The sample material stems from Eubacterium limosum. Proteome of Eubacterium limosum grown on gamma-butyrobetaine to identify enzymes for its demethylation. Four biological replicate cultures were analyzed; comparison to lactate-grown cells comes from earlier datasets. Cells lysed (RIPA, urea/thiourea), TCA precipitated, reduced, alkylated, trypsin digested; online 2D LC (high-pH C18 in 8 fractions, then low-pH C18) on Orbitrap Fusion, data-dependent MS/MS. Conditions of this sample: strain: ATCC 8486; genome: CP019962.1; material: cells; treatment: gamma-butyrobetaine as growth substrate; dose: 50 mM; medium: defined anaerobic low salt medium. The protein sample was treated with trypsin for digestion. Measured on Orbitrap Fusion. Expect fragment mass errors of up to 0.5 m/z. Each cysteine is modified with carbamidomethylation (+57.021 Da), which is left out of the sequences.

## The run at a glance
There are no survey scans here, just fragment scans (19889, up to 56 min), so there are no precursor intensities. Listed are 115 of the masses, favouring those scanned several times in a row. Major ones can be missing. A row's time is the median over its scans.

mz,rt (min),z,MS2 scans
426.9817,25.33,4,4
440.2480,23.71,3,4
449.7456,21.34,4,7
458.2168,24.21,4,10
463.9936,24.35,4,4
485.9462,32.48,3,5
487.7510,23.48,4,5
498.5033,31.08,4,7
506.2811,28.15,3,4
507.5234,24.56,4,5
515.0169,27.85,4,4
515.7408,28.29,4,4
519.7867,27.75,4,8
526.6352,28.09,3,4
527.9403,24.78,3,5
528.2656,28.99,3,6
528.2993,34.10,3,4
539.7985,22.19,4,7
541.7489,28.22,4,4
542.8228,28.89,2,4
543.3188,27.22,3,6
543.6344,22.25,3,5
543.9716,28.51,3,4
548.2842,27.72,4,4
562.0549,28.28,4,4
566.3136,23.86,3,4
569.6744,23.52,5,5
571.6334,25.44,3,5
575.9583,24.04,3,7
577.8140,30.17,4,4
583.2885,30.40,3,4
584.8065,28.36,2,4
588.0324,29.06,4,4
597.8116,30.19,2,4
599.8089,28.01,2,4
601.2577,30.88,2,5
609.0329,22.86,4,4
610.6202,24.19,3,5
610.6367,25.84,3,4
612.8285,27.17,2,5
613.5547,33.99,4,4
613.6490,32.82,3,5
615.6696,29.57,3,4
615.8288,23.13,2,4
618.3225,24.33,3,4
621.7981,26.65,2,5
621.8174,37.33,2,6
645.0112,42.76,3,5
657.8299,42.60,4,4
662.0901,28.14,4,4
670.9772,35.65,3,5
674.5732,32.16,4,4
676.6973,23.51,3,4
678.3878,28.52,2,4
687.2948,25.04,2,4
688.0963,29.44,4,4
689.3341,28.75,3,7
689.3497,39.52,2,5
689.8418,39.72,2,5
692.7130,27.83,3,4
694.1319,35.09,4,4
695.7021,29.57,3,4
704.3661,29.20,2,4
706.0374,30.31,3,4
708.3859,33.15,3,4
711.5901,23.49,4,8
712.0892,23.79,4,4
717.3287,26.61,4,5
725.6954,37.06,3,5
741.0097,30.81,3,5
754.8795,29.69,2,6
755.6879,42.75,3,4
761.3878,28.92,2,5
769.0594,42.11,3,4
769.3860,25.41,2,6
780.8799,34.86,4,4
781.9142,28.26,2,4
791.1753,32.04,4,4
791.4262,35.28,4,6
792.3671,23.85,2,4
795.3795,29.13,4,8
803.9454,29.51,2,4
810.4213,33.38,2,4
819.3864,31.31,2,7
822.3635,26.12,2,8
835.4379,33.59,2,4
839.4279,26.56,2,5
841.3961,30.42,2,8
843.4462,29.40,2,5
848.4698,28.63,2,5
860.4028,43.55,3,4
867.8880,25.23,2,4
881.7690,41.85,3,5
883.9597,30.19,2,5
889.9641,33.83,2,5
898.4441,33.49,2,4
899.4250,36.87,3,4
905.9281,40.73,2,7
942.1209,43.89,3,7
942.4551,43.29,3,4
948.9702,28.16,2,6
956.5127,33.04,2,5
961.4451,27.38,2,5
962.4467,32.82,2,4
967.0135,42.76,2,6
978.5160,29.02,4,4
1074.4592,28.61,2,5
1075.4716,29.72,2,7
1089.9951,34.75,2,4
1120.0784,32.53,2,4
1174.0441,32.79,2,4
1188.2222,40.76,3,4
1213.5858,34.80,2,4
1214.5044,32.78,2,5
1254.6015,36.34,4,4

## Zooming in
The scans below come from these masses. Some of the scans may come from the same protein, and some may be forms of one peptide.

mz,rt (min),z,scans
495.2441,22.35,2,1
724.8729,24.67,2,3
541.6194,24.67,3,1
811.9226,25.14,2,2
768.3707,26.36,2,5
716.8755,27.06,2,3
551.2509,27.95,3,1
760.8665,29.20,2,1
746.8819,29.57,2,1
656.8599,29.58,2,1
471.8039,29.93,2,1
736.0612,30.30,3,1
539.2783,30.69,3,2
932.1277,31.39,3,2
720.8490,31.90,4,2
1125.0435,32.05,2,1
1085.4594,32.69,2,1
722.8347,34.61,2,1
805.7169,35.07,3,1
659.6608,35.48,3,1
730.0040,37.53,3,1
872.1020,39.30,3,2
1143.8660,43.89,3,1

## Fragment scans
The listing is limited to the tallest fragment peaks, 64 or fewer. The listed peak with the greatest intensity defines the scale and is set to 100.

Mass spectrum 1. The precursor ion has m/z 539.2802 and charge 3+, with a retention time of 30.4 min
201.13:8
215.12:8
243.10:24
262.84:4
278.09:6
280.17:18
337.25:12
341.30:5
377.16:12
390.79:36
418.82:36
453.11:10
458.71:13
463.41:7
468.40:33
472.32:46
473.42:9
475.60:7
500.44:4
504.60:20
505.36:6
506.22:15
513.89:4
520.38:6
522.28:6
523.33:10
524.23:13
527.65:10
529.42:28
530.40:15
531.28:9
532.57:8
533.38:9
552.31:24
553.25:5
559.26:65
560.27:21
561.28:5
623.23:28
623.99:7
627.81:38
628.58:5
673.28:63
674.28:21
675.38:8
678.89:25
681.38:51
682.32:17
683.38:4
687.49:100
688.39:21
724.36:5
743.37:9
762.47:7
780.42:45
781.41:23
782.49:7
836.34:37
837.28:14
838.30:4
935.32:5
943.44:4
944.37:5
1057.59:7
Labelled peaks: 559.26 (y5), 280.17 (y5^2), 673.28 (y6 +N), 337.25 (y6^2), 836.34 (y7 +Y), 418.82 (y7^2), 935.32 (y8 +V), 468.40 (y8^2), 687.49 (y12^2), 243.10 (b2 +LE), 453.11 (b4 +PI), 552.31 (b5 +V), 681.38 (b6 +E), 780.42 (b7 +V), 390.79 (b7^2), 943.44 (b8 +Y), 472.32 (b8^2), 1057.59 (b9 +N), 529.42 (b9^2), 762.47 (b7-18), 463.41 (b8-18^2), 520.38 (b9-18^2), 215.12 (a2), 553.25 (b5 iso1), 560.27 (y5 iso1), 674.28 (y6 iso1), 682.32 (b6 iso1), 781.41 (b7 iso1), 837.28 (y7 iso1)
Rank 1: LEPIVEVYNPEGEK (prob. 99%)
From: Ferredoxin (B2M23_11925, A0A0U2UK56)

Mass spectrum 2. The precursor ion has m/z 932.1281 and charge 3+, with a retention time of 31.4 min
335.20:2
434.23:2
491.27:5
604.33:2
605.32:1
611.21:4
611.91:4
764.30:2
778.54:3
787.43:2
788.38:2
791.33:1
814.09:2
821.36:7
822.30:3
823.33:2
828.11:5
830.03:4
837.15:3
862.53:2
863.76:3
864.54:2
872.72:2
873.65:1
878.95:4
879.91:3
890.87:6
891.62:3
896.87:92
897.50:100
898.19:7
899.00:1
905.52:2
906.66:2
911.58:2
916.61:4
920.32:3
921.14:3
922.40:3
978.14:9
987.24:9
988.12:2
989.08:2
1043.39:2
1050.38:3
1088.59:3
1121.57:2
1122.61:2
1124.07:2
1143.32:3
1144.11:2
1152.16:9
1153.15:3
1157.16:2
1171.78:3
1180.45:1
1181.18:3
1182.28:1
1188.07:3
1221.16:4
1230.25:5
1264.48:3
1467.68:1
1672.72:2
Labelled peaks: 434.23 (y3 +VCR), 491.27 (y4 +G), 604.33 (y5 +I), 821.36 (y7 +GC), 922.40 (y8 +T), 1050.38 (y9 +Q), 1672.72 (b15), 837.15 (b15^2), 872.72 (b16^2 +A), 987.24 (b18^2 +QT), 1152.16 (b21^2 +GCI), 1230.25 (b23^2 +GV), 778.54 (b14-18^2), 978.14 (b18-18^2), 1221.16 (b23-18^2), 822.30 (y7 iso1)
Rank 1: LMEEVETQGLKDVTVAQTGCIGVCR selected as M+1 (prob. 90%)
From: Ferredoxin (B2M23_11925, A0A0U2UK56)

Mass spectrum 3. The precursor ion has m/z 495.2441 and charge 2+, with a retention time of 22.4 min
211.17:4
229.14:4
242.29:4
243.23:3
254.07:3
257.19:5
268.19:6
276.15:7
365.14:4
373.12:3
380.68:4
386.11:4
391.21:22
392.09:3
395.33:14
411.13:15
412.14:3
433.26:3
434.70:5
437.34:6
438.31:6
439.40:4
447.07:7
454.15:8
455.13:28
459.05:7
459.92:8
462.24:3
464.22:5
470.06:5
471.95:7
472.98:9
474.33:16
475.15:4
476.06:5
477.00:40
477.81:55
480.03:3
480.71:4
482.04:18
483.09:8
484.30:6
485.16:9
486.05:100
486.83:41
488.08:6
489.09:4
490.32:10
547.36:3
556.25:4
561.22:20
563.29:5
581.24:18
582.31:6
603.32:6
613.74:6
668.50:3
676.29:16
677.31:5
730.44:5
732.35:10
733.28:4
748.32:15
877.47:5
Labelled peaks: 276.15 (y2 +EK), 391.21 (y3 +D), 490.32 (y4 +V), 561.22 (y5 +A), 676.29 (y6 +D), 395.33 (y7^2 +L), 411.13 (b4-18), 581.24 (b6-18), 486.05 (p-18^2), 392.09 (y3 iso1), 412.14 (b4-18 iso1), 582.31 (b6-18 iso1), 677.31 (y6 iso1)
Rank 1: EALDAVDEK (prob. 99%)
From: Peptidase U32 collagenase domain-containing protein (B2M23_10225, A0AAC9W3H3)

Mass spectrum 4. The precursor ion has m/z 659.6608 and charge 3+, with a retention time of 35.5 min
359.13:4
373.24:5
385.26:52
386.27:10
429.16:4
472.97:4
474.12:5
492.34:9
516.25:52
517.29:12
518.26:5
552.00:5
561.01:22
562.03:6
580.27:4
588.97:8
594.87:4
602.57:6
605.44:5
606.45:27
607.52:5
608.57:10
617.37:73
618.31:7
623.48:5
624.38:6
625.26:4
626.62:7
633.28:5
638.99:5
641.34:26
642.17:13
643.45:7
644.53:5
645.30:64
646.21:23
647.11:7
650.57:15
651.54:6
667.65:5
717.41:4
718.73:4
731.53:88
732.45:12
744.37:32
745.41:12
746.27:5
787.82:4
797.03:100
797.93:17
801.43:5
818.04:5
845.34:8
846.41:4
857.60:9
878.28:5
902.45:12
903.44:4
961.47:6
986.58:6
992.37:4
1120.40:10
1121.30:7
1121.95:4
Labelled peaks: 385.26 (y3 +PIR), 516.25 (y4 +M), 645.30 (y5 +E), 744.37 (y6 +V), 857.60 (y7 +I), 986.58 (y8 +E), 878.28 (b7), 1120.40 (b9 +IE), 561.01 (b9^2), 617.37 (b10^2 +I), 731.53 (b12^2 +VE), 797.03 (b13^2 +M), 845.34 (b14^2 +P), 386.27 (y3 iso1), 517.29 (y4 iso1), 646.21 (y5 iso1), 745.41 (y6 iso1), 1121.30 (b9 iso1)
Rank 1: KQDDDEFIEIVEMPIR (prob. 99%)
From: NUDIX domain-containing protein (B2M23_19225, A0AAC9QXJ8)

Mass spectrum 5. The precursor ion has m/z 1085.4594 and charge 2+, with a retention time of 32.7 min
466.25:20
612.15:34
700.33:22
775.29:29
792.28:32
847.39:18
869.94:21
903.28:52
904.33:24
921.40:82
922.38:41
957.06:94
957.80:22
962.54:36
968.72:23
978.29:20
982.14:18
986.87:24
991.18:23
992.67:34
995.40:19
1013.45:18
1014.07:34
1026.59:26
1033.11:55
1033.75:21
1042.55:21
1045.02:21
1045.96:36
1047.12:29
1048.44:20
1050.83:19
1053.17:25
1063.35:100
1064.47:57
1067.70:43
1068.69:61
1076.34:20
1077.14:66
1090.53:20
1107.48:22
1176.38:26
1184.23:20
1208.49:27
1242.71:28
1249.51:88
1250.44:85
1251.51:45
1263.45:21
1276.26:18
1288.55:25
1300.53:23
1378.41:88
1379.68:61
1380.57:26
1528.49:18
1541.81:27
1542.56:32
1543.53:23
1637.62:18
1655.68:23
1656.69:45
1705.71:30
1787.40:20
Labelled peaks: 466.25 (y4), 700.33 (y6 +YA), 847.39 (y7 +M[Oxidation]), 962.54 (y8 +D), 1063.35 (y9 +T), 1249.51 (y10 +W), 1378.41 (y11 +E), 1541.81 (y12 +Y), 1655.68 (y13 +N), 957.06 (y16^2 +AGE), 992.67 (y17^2 +A), 792.28 (b8), 1107.48 (b10 +EW), 1208.49 (b11 +T), 1637.62 (y13-18), 612.15 (b7-17), 775.29 (b8-17), 903.28 (b9-18), 921.40 (b9 or y15^2), 1076.34 (p-18^2), 1064.47 (y9 iso1), 1250.44 (y10 iso1)
Rank 1: DAAAGENYEWTDM[Oxidation]YATFAK (prob. 99%)
From: Rubrerythrin family protein (B2M23_07400, A0AAC9QTN9)

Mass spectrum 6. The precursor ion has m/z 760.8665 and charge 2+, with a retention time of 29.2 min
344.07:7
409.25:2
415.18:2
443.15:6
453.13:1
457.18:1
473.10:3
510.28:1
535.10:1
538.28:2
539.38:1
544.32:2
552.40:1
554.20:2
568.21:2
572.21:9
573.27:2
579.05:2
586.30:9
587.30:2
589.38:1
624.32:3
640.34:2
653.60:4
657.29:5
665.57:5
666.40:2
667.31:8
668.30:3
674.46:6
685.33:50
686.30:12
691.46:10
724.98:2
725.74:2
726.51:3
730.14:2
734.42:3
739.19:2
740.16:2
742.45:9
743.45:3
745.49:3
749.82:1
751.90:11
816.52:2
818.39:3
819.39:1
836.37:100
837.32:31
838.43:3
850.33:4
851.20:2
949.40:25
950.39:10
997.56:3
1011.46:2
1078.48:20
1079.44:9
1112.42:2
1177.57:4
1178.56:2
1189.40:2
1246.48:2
Labelled peaks: 510.28 (y4), 624.32 (y6 +GG), 739.19 (y7 +D), 836.37 (y8 +P), 949.40 (y9 +L), 1078.48 (y10 +E), 1177.57 (y11 +V), 344.07 (b3 +VDE), 443.15 (b4 +V), 572.21 (b5 +E), 685.33 (b6 +L), 1011.46 (b10), 818.39 (y8-18), 554.20 (b5-18), 667.31 (b6-18), 657.29 (a6), 751.90 (p-18^2), 573.27 (b5 iso1), 686.30 (b6 iso1), 837.32 (y8 iso1), 950.39 (y9 iso1), 1079.44 (y10 iso1), 1178.56 (y11 iso1)
Rank 1: VDEVELPDGGTSFR (prob. 99%)
From: NUDIX domain-containing protein (B2M23_19225, A0AAC9QXJ8)

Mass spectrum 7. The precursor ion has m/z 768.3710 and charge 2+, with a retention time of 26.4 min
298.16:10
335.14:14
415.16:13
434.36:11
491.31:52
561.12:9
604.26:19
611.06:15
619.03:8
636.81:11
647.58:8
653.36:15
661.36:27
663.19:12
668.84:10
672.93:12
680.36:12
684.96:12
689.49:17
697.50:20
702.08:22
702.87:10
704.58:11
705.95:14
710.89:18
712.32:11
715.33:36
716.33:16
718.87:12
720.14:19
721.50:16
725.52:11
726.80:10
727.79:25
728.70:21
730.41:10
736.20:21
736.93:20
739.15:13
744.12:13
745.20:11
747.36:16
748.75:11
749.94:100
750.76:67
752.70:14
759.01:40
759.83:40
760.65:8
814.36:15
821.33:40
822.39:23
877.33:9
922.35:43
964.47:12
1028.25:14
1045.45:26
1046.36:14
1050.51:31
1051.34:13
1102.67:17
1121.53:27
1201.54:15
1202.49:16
Labelled peaks: 335.14 (y2 +CR), 491.31 (y4 +GV), 604.26 (y5 +I), 821.33 (y7 +GC), 922.35 (y8 +T), 1050.51 (y9 +Q), 1121.53 (y10 +A), 661.36 (y12^2 +TV), 710.89 (y13^2 +V), 415.16 (b4), 715.33 (b7 +AQT), 1045.45 (b10 +GCI), 1201.54 (b12 +GV), 298.16 (b3-18), 759.01 (p-18^2), 716.33 (b7 iso1), 822.39 (y7 iso1), 1046.36 (b10 iso1), 1051.34 (y9 iso1)
Rank 1: DVTVAQTGCIGVCR (prob. 99%)
From: Ferredoxin (B2M23_11925, A0A0U2UK56)

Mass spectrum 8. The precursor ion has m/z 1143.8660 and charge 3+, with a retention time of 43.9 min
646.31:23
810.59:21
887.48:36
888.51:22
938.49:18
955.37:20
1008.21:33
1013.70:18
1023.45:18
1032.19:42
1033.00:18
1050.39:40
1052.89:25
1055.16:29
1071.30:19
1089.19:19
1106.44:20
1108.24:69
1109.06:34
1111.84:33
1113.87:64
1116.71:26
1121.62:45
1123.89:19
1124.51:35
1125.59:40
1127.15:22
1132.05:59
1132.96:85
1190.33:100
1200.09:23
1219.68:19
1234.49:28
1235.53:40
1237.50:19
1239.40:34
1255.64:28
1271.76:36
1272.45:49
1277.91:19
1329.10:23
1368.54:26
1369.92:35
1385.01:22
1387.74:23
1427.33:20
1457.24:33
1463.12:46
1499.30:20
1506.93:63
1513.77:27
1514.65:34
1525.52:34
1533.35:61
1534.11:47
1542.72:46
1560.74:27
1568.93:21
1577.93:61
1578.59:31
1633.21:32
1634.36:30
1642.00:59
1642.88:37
Labelled peaks: 646.31 (y6), 887.48 (y8 +LQ), 1050.39 (y9 +Y), 1121.62 (y10 +A), 1235.53 (y11 +N), 1513.77 (y13 +FM), 955.37 (b9), 1272.45 (b12 +SVM), 1387.74 (b13 +D), 1032.19 (b19^2), 1190.33 (b22^2 +MNA), 1271.76 (b23^2 +Y), 1506.93 (b27^2), 1577.93 (b29^2 +AA), 938.49 (b9-17), 1255.64 (b12-17), 1533.35 (b28-18^2), 1568.93 (b29-18^2), 1642.00 (b30^2 or y14), 888.51 (y8 iso1)
Rank 1: TNVEVGNIQSVMDGDLDQFMNAYLQQTAAQQ selected as M+1 (prob. 80%)
From: Peptide chain release factor 2 (prfB, A0ABT5UNG9), if the peptide is right

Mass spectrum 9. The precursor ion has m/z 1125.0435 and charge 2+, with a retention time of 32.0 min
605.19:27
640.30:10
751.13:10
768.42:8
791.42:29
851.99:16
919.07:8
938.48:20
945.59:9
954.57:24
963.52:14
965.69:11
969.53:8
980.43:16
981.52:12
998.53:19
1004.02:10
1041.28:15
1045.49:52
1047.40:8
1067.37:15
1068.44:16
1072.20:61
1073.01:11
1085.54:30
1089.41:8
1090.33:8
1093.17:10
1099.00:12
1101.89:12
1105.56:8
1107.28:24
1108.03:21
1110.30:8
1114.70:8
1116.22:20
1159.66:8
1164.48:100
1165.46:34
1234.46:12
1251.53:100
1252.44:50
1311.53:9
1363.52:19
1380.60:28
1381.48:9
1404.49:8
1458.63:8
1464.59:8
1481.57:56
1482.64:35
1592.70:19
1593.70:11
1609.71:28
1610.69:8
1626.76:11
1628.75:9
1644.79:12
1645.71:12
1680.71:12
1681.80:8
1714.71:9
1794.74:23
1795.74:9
Labelled peaks: 605.19 (y5), 791.42 (y6 +W), 938.48 (y7 +F), 1067.37 (y8 +E), 1164.48 (y9 +P), 1251.53 (y10 +S), 1380.60 (y11 +E), 1481.57 (y12 +T), 1609.71 (y13 +Q), 1680.71 (y14 +A), 1794.74 (y15 +N), 954.57 (y16^2 +L), 1004.02 (y17^2 +V), 640.30 (b6), 768.42 (b7 +Q), 998.53 (b9 +TE), 1085.54 (b10 +S), 1311.53 (b12 +PE), 1458.63 (b13 +F), 1644.79 (b14 +W), 1363.52 (y11-17), 1464.59 (y12-17), 1592.70 (y13-17), 980.43 (b9-18), 1626.76 (b14-18), 1714.71 (b15-17), 1068.44 (b10-17 or y18^2), 1116.22 (p-18^2), 1165.46 (y9 iso1), 1252.44 (y10 iso1), 1381.48 (y11 iso1), 1482.64 (y12 iso1), 1593.70 (y13-17 iso1), 1610.69 (y13 iso1), 1645.71 (b14 iso1), 1681.80 (y14 iso1), 1795.74 (y15 iso1)
Rank 1: IEVLNAQTESPEFWSDQQK (prob. 99%)
From: Peptide chain release factor 2 (prfB, A0ABT5UNG9)

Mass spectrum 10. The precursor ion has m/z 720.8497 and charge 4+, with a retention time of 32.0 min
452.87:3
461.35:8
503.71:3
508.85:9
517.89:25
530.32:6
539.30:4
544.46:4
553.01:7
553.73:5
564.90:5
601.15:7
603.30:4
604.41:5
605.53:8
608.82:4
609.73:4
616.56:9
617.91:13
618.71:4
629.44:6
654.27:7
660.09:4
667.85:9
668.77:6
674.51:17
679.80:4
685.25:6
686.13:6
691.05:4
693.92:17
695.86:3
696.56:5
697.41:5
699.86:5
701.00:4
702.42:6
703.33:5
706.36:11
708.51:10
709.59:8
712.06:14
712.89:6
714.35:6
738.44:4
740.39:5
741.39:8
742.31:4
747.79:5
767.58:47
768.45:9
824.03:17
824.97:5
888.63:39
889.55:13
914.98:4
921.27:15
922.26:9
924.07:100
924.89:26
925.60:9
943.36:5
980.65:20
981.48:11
Labelled peaks: 741.39 (y6), 693.92 (y12^2), 767.58 (y13^2 +F), 824.03 (y14^2 +L), 888.63 (y15^2 +E), 924.07 (y16^2 +A), 616.56 (y16^3), 980.65 (y17^2 +I), 706.36 (b6), 921.27 (b8 +SQ), 461.35 (b8^2), 517.89 (b9^2 +I), 617.91 (b11^2 +AE), 674.51 (b12^2 +L), 742.31 (y6 iso1), 922.26 (b8 iso1)
Rank 1: AREEGYSQIAELFEETATNEKEHAK (prob. 90%)
From: Rubrerythrin family protein (B2M23_07400, A0AAC9QTN9)

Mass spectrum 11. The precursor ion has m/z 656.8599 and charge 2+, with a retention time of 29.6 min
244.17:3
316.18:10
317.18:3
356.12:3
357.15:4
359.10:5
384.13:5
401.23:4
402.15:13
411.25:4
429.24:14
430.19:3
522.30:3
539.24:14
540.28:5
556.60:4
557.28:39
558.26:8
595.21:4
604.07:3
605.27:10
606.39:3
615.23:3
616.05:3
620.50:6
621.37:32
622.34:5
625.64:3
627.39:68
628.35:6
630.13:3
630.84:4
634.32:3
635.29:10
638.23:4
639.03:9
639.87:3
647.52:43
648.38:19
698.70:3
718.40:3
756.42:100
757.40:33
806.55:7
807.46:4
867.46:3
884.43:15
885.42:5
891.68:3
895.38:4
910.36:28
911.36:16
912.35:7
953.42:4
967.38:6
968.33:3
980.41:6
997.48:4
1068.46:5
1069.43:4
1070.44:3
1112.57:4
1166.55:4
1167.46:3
Labelled peaks: 317.18 (y3 +GIK), 756.42 (y8), 884.43 (y9 +Q), 997.48 (y10 +L), 1112.57 (y11 +D), 316.18 (b3 +SLD), 429.24 (b4 +L), 557.28 (b5 +Q), 1166.55 (b12), 867.46 (y9-17), 411.25 (b4-18), 539.24 (b5-18), 401.23 (a4), 647.52 (p-18^2), 430.19 (b4 iso1), 558.26 (b5 iso1), 757.40 (y8 iso1), 885.42 (y9 iso1), 1167.46 (b12 iso1)
Rank 1: SLDLQPGDVAGIK (prob. 99%)
From: Peptide chain release factor 2 (prfB, A0ABT5UNG9)

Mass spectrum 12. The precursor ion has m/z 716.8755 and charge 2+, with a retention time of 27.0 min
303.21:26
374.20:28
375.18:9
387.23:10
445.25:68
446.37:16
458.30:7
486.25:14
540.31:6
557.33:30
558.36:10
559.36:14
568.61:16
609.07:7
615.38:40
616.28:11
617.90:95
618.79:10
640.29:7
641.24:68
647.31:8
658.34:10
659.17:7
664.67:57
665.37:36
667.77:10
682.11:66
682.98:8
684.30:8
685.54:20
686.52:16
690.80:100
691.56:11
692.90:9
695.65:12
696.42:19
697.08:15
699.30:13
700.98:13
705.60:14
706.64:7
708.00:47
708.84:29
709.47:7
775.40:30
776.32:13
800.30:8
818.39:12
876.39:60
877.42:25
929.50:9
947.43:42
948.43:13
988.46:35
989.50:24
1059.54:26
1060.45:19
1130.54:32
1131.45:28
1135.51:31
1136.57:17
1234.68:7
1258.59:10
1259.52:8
Labelled peaks: 303.21 (y3 +GAR), 374.20 (y4 +A), 445.25 (y5 +A), 558.36 (y6 +I), 615.38 (y7 +G), 775.40 (y8 +C), 876.39 (y9 +T), 947.43 (y10 +A), 1135.51 (y12 +GM), 1234.68 (y13 +V), 617.90 (y13^2), 486.25 (b5), 557.33 (b6 +A), 658.34 (b7 +T), 818.39 (b8 +C), 988.46 (b10 +GI), 1059.54 (b11 +A), 1130.54 (b12 +A), 1258.59 (b14 +GA), 929.50 (y10-18), 640.29 (b7-18), 800.30 (b8-18), 458.30 (a5), 708.00 (p-18^2), 375.18 (y4 iso1), 446.37 (y5 iso1), 616.28 (y7 iso1), 776.32 (y8 iso1), 877.42 (y9 iso1), 948.43 (y10 iso1), 989.50 (b10 iso1), 1131.45 (b12 iso1), 1136.57 (y12 iso1), 1259.52 (b14 iso1)
Rank 1: VVVGMATCGIAAGAR (prob. 99%)
From: Ferredoxin (B2M23_11925, A0A0U2UK56)

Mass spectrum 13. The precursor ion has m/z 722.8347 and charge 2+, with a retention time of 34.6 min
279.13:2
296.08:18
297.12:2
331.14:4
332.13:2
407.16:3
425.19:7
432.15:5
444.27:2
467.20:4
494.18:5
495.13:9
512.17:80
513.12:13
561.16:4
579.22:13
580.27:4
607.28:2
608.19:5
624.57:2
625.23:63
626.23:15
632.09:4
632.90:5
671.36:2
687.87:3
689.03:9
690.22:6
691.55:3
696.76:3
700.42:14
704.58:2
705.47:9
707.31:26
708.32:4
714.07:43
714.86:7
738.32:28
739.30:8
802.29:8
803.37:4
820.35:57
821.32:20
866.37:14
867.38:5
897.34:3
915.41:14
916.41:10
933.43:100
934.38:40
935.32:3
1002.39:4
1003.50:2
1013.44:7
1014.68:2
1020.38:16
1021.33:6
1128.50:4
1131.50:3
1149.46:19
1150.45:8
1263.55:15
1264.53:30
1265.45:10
Labelled peaks: 296.08 (y2 +NY), 425.19 (y3 +E), 512.17 (y4 +S), 625.23 (y5 +L), 738.32 (y6 +I), 866.37 (y7 +Q), 1013.44 (y8 +F), 1128.50 (y9 +D), 432.15 (b5), 579.22 (b6 +F), 707.31 (b7 +Q), 820.35 (b8 +I), 933.43 (b9 +L), 1020.38 (b10 +S), 1149.46 (b11 +E), 1263.55 (b12 +N), 279.13 (y2-17), 407.16 (y3-18), 494.18 (y4-18), 495.13 (y4-17), 607.28 (y5-18), 608.19 (y5-17), 561.16 (b6-18), 802.29 (b8-18), 915.41 (b9-18), 1002.39 (b10-18), 1131.50 (b11-18), 714.07 (p-18^2), 513.12 (y4 iso1), 580.27 (b6 iso1), 626.23 (y5 iso1), 708.32 (b7 iso1), 739.30 (y6 iso1), 821.32 (b8 iso1), 867.38 (y7 iso1), 934.38 (b9 iso1), 1021.33 (b10 iso1), 1150.45 (b11 iso1)
Rank 1: TSGADFQILSENY (prob. 99%)
From: Rubrerythrin family protein (B2M23_07400, A0AAC9QTN9)

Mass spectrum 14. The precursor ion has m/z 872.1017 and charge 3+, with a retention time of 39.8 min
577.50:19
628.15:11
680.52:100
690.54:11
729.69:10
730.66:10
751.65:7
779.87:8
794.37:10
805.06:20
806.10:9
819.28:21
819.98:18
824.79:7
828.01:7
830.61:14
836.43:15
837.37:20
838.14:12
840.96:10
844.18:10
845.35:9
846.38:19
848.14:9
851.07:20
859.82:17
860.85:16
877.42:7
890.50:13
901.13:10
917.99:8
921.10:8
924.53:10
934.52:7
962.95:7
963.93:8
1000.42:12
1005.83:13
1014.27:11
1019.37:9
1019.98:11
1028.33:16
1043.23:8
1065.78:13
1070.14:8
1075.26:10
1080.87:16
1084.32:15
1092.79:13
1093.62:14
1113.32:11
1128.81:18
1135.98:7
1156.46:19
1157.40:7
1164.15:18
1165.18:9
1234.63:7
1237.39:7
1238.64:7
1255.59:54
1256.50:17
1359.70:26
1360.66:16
Labelled peaks: 690.54 (y6), 890.50 (y8 +EA), 1359.70 (y12), 680.52 (y12^2), 794.37 (y14^2 +QV), 1156.46 (b10), 1255.59 (b11 +V), 962.95 (b17^2), 1128.81 (b20^2 +LFA), 1164.15 (b21^2 +A), 1238.64 (b11-17), 1019.37 (b18^2 or y9), 1157.40 (b10 iso1), 1256.50 (b11 iso1), 1360.66 (y12 iso1)
Rank 1: VVFTGTYEMQVPNEEEALFAALR (prob. 90%)
From: Diaminopimelate epimerase (dapF, A0AAC9QUD1)

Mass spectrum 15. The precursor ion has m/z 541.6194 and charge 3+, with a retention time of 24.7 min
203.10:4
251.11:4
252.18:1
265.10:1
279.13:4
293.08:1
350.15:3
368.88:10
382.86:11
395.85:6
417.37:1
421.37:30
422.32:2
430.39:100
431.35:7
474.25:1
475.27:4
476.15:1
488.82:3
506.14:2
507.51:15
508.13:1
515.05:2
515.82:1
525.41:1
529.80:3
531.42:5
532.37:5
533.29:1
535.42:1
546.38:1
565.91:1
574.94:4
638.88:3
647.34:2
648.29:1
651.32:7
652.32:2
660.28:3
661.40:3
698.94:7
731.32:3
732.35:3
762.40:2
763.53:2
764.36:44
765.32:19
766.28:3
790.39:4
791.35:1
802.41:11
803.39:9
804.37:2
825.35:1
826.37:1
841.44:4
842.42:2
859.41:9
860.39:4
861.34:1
Labelled peaks: 475.27 (y4), 647.34 (y6 +TA), 762.40 (y7 +D), 859.41 (y8 +P), 430.39 (y8^2), 350.15 (b3 +IVH), 651.32 (b6 +GDE), 764.36 (b7 +I), 382.86 (b7^2), 488.82 (b9^2 +PD), 574.94 (b11^2 +TA), 841.44 (y8-18), 421.37 (y8-18^2), 476.15 (y4 iso1), 648.29 (y6 iso1), 652.32 (b6 iso1), 765.32 (b7 iso1), 860.39 (y8 iso1)
Rank 1: IVHGDEIPDTATNLK (prob. 99%)
From: Rubrerythrin family protein (B2M23_07400, A0AAC9QTN9)

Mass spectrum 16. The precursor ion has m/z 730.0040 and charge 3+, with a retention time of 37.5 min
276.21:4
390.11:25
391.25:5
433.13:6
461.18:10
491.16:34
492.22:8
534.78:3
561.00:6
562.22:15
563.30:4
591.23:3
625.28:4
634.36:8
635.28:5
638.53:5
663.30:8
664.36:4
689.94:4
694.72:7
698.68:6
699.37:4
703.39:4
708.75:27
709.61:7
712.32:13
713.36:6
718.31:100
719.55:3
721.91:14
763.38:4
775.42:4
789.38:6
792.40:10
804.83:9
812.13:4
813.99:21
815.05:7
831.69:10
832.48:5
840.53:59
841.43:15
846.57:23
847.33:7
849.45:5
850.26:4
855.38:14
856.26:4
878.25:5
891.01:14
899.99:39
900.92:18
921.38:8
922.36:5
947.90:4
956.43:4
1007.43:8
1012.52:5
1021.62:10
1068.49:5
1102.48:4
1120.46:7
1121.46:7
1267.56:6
Labelled peaks: 276.21 (y2 +EK), 390.11 (y3 +N), 491.16 (y4 +T), 562.22 (y5 +A), 663.30 (y6 +T), 792.40 (y7 +E), 921.38 (y8 +E), 1068.49 (y9 +F), 534.78 (y9^2), 591.23 (y10^2 +L), 855.38 (y15^2), 878.25 (b8), 1007.43 (b9 +E), 1120.46 (b10 +L), 1267.56 (b11 +F), 634.36 (b11^2), 763.38 (b13^2 +EE), 813.99 (b14^2 +T), 849.45 (b15^2 +A), 899.99 (b16^2 +T), 846.57 (y15-18^2), 789.38 (b7-18), 1102.48 (b10-18), 625.28 (b11-18^2), 804.83 (b14-18^2), 840.53 (b15-18^2), 891.01 (b16-18^2), 947.90 (b17-18^2), 461.18 (b4-18 or y8^2), 1021.62 (b18^2 or y18-17^2), 391.25 (y3 iso1), 492.22 (y4 iso1), 563.30 (y5 iso1), 664.36 (y6 iso1), 922.36 (y8 iso1)
Rank 1: EEGYSQIAELFEETATNEK (prob. 99%)
From: Rubrerythrin family protein (B2M23_07400, A0AAC9QTN9)

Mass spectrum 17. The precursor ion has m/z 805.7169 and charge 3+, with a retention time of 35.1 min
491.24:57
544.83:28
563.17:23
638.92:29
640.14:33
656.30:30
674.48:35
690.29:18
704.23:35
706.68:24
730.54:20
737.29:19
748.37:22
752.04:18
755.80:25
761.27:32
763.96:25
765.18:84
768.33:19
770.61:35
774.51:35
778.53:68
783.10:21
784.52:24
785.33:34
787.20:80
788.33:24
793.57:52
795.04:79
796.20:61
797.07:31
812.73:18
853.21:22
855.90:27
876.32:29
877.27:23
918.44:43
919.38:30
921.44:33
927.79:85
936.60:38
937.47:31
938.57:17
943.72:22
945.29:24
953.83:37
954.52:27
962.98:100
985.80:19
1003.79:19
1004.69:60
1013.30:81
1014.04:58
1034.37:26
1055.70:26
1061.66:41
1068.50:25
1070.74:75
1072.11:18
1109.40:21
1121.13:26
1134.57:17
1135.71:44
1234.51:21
Relative to scan 16, this peptide measures about 227.14 Da heavier. Shared peaks include that scan's y4 and y9. Moved by the same mass, divided by the ion's charge: scan 16's b9 to 1234.51 (b11 here), b14^2 to 927.79 (b16^2 here), b15^2 to 962.98 (b17^2 here).
Labelled peaks: 491.24 (y4), 1068.50 (y9), 656.30 (y11^2 +EL), 855.90 (y15^2), 793.57 (b7), 1034.37 (b9 +QI), 1234.51 (b11 +AE), 674.48 (b12^2 +L), 812.73 (b14^2 +FE), 927.79 (b16^2 +ET), 962.98 (b17^2 +A), 1070.74 (b19^2 +TN), 921.44 (y8 or b8)
Rank 1: AREEGYSQIAELFEETATNEK (prob. 99%)
From: Rubrerythrin family protein (B2M23_07400, A0AAC9QTN9)

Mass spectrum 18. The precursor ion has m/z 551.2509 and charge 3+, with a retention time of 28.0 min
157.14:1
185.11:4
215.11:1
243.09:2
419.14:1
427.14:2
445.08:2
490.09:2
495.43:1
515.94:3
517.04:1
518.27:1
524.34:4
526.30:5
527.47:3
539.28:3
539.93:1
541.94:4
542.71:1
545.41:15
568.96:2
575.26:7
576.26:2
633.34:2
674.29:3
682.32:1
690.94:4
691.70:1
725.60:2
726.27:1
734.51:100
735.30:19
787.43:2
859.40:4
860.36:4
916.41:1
Labelled peaks: 445.08 (y7^2), 568.96 (y9^2 +FT), 633.34 (y10^2 +E), 690.94 (y11^2 +D), 734.51 (y12^2 +S), 185.11 (b2 +AI), 545.41 (p-18^3)
Rank 1: AISDEFTHFNEEGR (prob. 99%)
From: Cyclic pyranopterin monophosphate synthase (moaC, A0AAC9QUT0)

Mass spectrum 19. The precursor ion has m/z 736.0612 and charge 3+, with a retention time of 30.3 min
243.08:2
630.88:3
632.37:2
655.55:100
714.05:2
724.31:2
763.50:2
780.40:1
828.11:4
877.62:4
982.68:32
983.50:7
Against scan 1, this peptide measures about 590.34 Da heavier. Recurring here: that scan's b2 and b7. Moved by the same mass, divided by the ion's charge: scan 1's y7^2 to 714.05 (y12^2 here), y12^2 to 982.68 (y17^2 here).
Labelled peaks: 714.05 (y12^2), 828.11 (y14^2 +EV), 877.62 (y15^2 +V), 982.68 (y17^2 +PI), 655.55 (y17^3), 243.08 (b2 +LE), 780.40 (b7)
Rank 1: LEPIVEVYNPEGEKVTYVK (prob. 90%)
From: Ferredoxin (B2M23_11925, A0A0U2UK56)

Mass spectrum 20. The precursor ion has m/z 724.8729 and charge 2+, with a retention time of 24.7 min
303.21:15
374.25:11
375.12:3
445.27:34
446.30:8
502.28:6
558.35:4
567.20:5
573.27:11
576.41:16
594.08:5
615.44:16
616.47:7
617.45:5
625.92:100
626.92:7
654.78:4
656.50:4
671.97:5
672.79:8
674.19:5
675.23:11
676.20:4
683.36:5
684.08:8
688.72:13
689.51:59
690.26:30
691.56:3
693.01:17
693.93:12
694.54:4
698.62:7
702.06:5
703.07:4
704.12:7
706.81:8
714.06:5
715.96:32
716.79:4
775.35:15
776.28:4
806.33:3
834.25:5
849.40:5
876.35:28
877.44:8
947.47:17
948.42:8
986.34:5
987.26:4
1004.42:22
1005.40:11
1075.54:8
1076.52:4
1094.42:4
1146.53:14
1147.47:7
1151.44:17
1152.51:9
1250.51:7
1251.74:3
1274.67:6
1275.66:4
Against scan 12, the neutral mass is about 15.99 Da heavier. Recurring here: scan 12's y3, y4, y5, y6, y7, y8, y9 and y10. Shifted by that mass: scan 12's b5 to 502.28, b6 to 573.27, b7 to 674.19, b8 to 834.25, b10 to 1004.42.
Labelled peaks: 303.21 (y3 +GAR), 374.25 (y4 +A), 445.27 (y5 +A), 558.35 (y6 +I), 615.44 (y7 +G), 775.35 (y8 +C), 876.35 (y9 +T), 947.47 (y10 +A), 1094.42 (y11 +M[Oxidation]), 1151.44 (y12 +G), 576.41 (y12^2), 1250.51 (y13 +V), 625.92 (y13^2), 675.23 (y14^2 +V), 502.28 (b5), 573.27 (b6 +A), 674.19 (b7 +T), 834.25 (b8 +C), 1004.42 (b10 +GI), 1075.54 (b11 +A), 1146.53 (b12 +A), 1274.67 (b14 +GA), 806.33 (a8), 715.96 (p-18^2), 375.12 (y4 iso1), 446.30 (y5 iso1), 616.47 (y7 iso1), 776.28 (y8 iso1), 877.44 (y9 iso1), 948.42 (y10 iso1), 1005.40 (b10 iso1), 1147.47 (b12 iso1), 1152.51 (y12 iso1), 1275.66 (b14 iso1)
Rank 1: VVVGM[Oxidation]ATCGIAAGAR (prob. 99%)
From: Ferredoxin (B2M23_11925, A0A0U2UK56)

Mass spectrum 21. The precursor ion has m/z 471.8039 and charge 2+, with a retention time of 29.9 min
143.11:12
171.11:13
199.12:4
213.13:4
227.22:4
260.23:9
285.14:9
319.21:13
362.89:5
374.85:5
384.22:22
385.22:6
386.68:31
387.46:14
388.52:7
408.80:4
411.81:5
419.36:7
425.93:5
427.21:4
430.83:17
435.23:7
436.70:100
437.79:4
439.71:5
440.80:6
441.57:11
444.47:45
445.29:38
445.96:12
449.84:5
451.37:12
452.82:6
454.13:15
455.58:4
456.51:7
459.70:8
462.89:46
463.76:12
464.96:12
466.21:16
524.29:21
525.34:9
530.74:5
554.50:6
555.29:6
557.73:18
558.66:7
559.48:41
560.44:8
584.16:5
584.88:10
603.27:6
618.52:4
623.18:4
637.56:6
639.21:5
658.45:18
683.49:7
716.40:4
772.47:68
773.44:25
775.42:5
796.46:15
Labelled peaks: 260.23 (y2 +LK), 559.48 (y5 +SIV), 658.45 (y6 +V), 772.47 (y7 +N), 386.68 (y7^2), 171.11 (b2 +GI), 285.14 (b3 +N), 384.22 (b4 +V), 683.49 (b7 +SIV), 796.46 (b8 +L), 454.13 (b5-17), 143.11 (a2), 462.89 (p-18^2), 385.22 (b4 iso1), 560.44 (y5 iso1), 773.44 (y7 iso1)
Rank 1: GINVSIVLK (prob. 99%)
From: Tagatose-6-phosphate kinase (B2M23_13040, A0AAC9W3S1)

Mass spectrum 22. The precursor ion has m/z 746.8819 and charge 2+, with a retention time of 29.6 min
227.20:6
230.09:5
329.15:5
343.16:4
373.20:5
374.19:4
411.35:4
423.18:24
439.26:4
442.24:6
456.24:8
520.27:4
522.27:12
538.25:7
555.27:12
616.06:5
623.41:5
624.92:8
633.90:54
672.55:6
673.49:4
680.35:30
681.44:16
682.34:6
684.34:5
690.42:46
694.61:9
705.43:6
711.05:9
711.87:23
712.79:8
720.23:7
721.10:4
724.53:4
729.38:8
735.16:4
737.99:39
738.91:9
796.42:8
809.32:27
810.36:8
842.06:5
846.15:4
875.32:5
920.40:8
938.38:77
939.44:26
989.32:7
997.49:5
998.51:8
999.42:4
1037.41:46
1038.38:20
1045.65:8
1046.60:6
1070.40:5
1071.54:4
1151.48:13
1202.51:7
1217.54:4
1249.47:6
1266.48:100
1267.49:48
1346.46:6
Labelled peaks: 423.18 (y3 +FEK), 522.27 (y4 +V), 623.41 (y5 +T), 680.35 (y6 +G), 809.32 (y7 +E), 938.38 (y8 +E), 1037.41 (y9 +V), 1151.48 (y10 +N), 1266.48 (y11 +N[Deamidated]), 633.90 (y11^2), 690.42 (y12^2 +L), 227.20 (b2 +LL), 456.24 (b4 +N[Deamidated]N), 555.27 (b5 +V), 684.34 (b6 +E), 1070.40 (b10), 1217.54 (b11 +F), 1346.46 (b12 +E), 920.40 (y8-18), 1249.47 (y11-17), 439.26 (b4-17), 538.25 (b5-17), 796.42 (b7-17), 737.99 (p-18^2), 681.44 (y6 iso1), 810.36 (y7 iso1), 939.44 (y8 iso1), 1038.38 (y9 iso1), 1267.49 (y11 iso1)
Rank 1: LLN[Deamidated]NVEEGTVFEK (prob. 95%); or LLNN[Deamidated]VEEGTVFEK (prob. 5%)
The doubt is over which residue is modified.
From: Rubrerythrin family protein (B2M23_07400, A0AAC9QTN9)

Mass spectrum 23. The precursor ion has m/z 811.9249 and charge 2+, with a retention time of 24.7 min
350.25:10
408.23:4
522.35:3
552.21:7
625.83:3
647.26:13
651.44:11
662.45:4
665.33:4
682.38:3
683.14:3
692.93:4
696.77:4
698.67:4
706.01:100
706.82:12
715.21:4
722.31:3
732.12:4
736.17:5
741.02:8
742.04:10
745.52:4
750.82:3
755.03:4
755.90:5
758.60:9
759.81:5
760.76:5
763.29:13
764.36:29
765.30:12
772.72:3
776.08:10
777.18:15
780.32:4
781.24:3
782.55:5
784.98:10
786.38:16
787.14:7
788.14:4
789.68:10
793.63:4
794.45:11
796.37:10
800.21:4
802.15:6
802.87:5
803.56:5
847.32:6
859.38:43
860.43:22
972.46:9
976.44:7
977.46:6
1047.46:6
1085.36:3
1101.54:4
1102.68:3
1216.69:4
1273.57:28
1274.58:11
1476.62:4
The same neutral mass as scan 15, in a different charge state and at about the same time. Recurring here: scan 15's b3, b6, b7, y6 and y8.
Labelled peaks: 647.26 (y6), 859.38 (y8 +PD), 972.46 (y9 +I), 1101.54 (y10 +E), 1216.69 (y11 +D), 1273.57 (y12 +G), 706.01 (y13^2 +H), 350.25 (b3 +IVH), 522.35 (b5 +GD), 651.44 (b6 +E), 764.36 (b7 +I), 976.44 (b9 +PD), 1476.62 (b14), 802.87 (p-18^2), 765.30 (b7 iso1), 860.43 (y8 iso1), 1102.68 (y10 iso1), 1274.58 (y12 iso1)
Rank 1: IVHGDEIPDTATNLK (prob. 99%)
From: Rubrerythrin family protein (B2M23_07400, A0AAC9QTN9)

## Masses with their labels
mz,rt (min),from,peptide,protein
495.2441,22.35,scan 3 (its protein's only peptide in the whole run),EALDAVDEK,Peptidase U32 collagenase domain-containing protein (A0AAC9W3H3) (rests on one peptide)
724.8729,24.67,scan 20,VVVGM[Oxidation]ATCGIAAGAR,Ferredoxin (A0A0U2UK56)
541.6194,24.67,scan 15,IVHGDEIPDTATNLK,Rubrerythrin family protein (A0AAC9QTN9)
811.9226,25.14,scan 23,IVHGDEIPDTATNLK,Rubrerythrin family protein (A0AAC9QTN9)
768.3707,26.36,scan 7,DVTVAQTGCIGVCR,Ferredoxin (A0A0U2UK56)
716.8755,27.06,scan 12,VVVGMATCGIAAGAR,Ferredoxin (A0A0U2UK56)
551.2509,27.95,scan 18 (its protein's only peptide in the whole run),AISDEFTHFNEEGR,moaC (rests on one peptide)
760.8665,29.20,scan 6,VDEVELPDGGTSFR,NUDIX domain-containing protein (A0AAC9QXJ8)
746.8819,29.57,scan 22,LLN[Deamidated]NVEEGTVFEK (site uncertain),Rubrerythrin family protein (A0AAC9QTN9)
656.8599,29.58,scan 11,SLDLQPGDVAGIK,prfB
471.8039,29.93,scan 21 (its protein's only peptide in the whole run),GINVSIVLK,Tagatose-6-phosphate kinase (A0AAC9W3S1) (rests on one peptide)
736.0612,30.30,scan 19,LEPIVEVYNPEGEKVTYVK,Ferredoxin (A0A0U2UK56)
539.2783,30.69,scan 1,LEPIVEVYNPEGEK,Ferredoxin (A0A0U2UK56)
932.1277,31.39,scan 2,LMEEVETQGLKDVTVAQTGCIGVCR selected as M+1,Ferredoxin (A0A0U2UK56)
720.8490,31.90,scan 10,AREEGYSQIAELFEETATNEKEHAK,Rubrerythrin family protein (A0AAC9QTN9)
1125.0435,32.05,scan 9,IEVLNAQTESPEFWSDQQK,prfB
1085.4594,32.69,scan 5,DAAAGENYEWTDM[Oxidation]YATFAK,Rubrerythrin family protein (A0AAC9QTN9)
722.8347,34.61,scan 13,TSGADFQILSENY,Rubrerythrin family protein (A0AAC9QTN9)
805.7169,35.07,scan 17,AREEGYSQIAELFEETATNEK,Rubrerythrin family protein (A0AAC9QTN9)
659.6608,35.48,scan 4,KQDDDEFIEIVEMPIR,NUDIX domain-containing protein (A0AAC9QXJ8)
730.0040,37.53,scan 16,EEGYSQIAELFEETATNEK,Rubrerythrin family protein (A0AAC9QTN9)
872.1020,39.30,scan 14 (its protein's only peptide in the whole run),VVFTGTYEMQVPNEEEALFAALR,dapF (rests on one peptide)
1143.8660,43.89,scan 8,TNVEVGNIQSVMDGDLDQFMNAYLQQTAAQQ selected as M+1 (uncertain),"prfB, if the peptide is right"

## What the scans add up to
- Scans 1, 2, 7, 12, 19 and 20: 5 peptides of Ferredoxin (B2M23_11925, A0A0U2UK56). These scans cover residues 30-44 and 50-93 of its 132 residues.
- Scans 4 and 6: 2 peptides of NUDIX domain-containing protein (B2M23_19225, A0AAC9QXJ8). These scans cover residues 23-36 and 133-148 of its 175 residues.
- Scans 5, 10, 13, 15, 16, 17, 22 and 23: 7 peptides of Rubrerythrin family protein (B2M23_07400, A0AAC9QTN9). These scans cover residues 33-57, 62-95, 126-138 and 167-179 of its 179 residues.
- Scans 9 and 11: 2 peptides of Peptide chain release factor 2 (prfB, A0ABT5UNG9). These scans cover residues 34-52 and 162-174 of its 366 residues. Scan 8 may belong here too.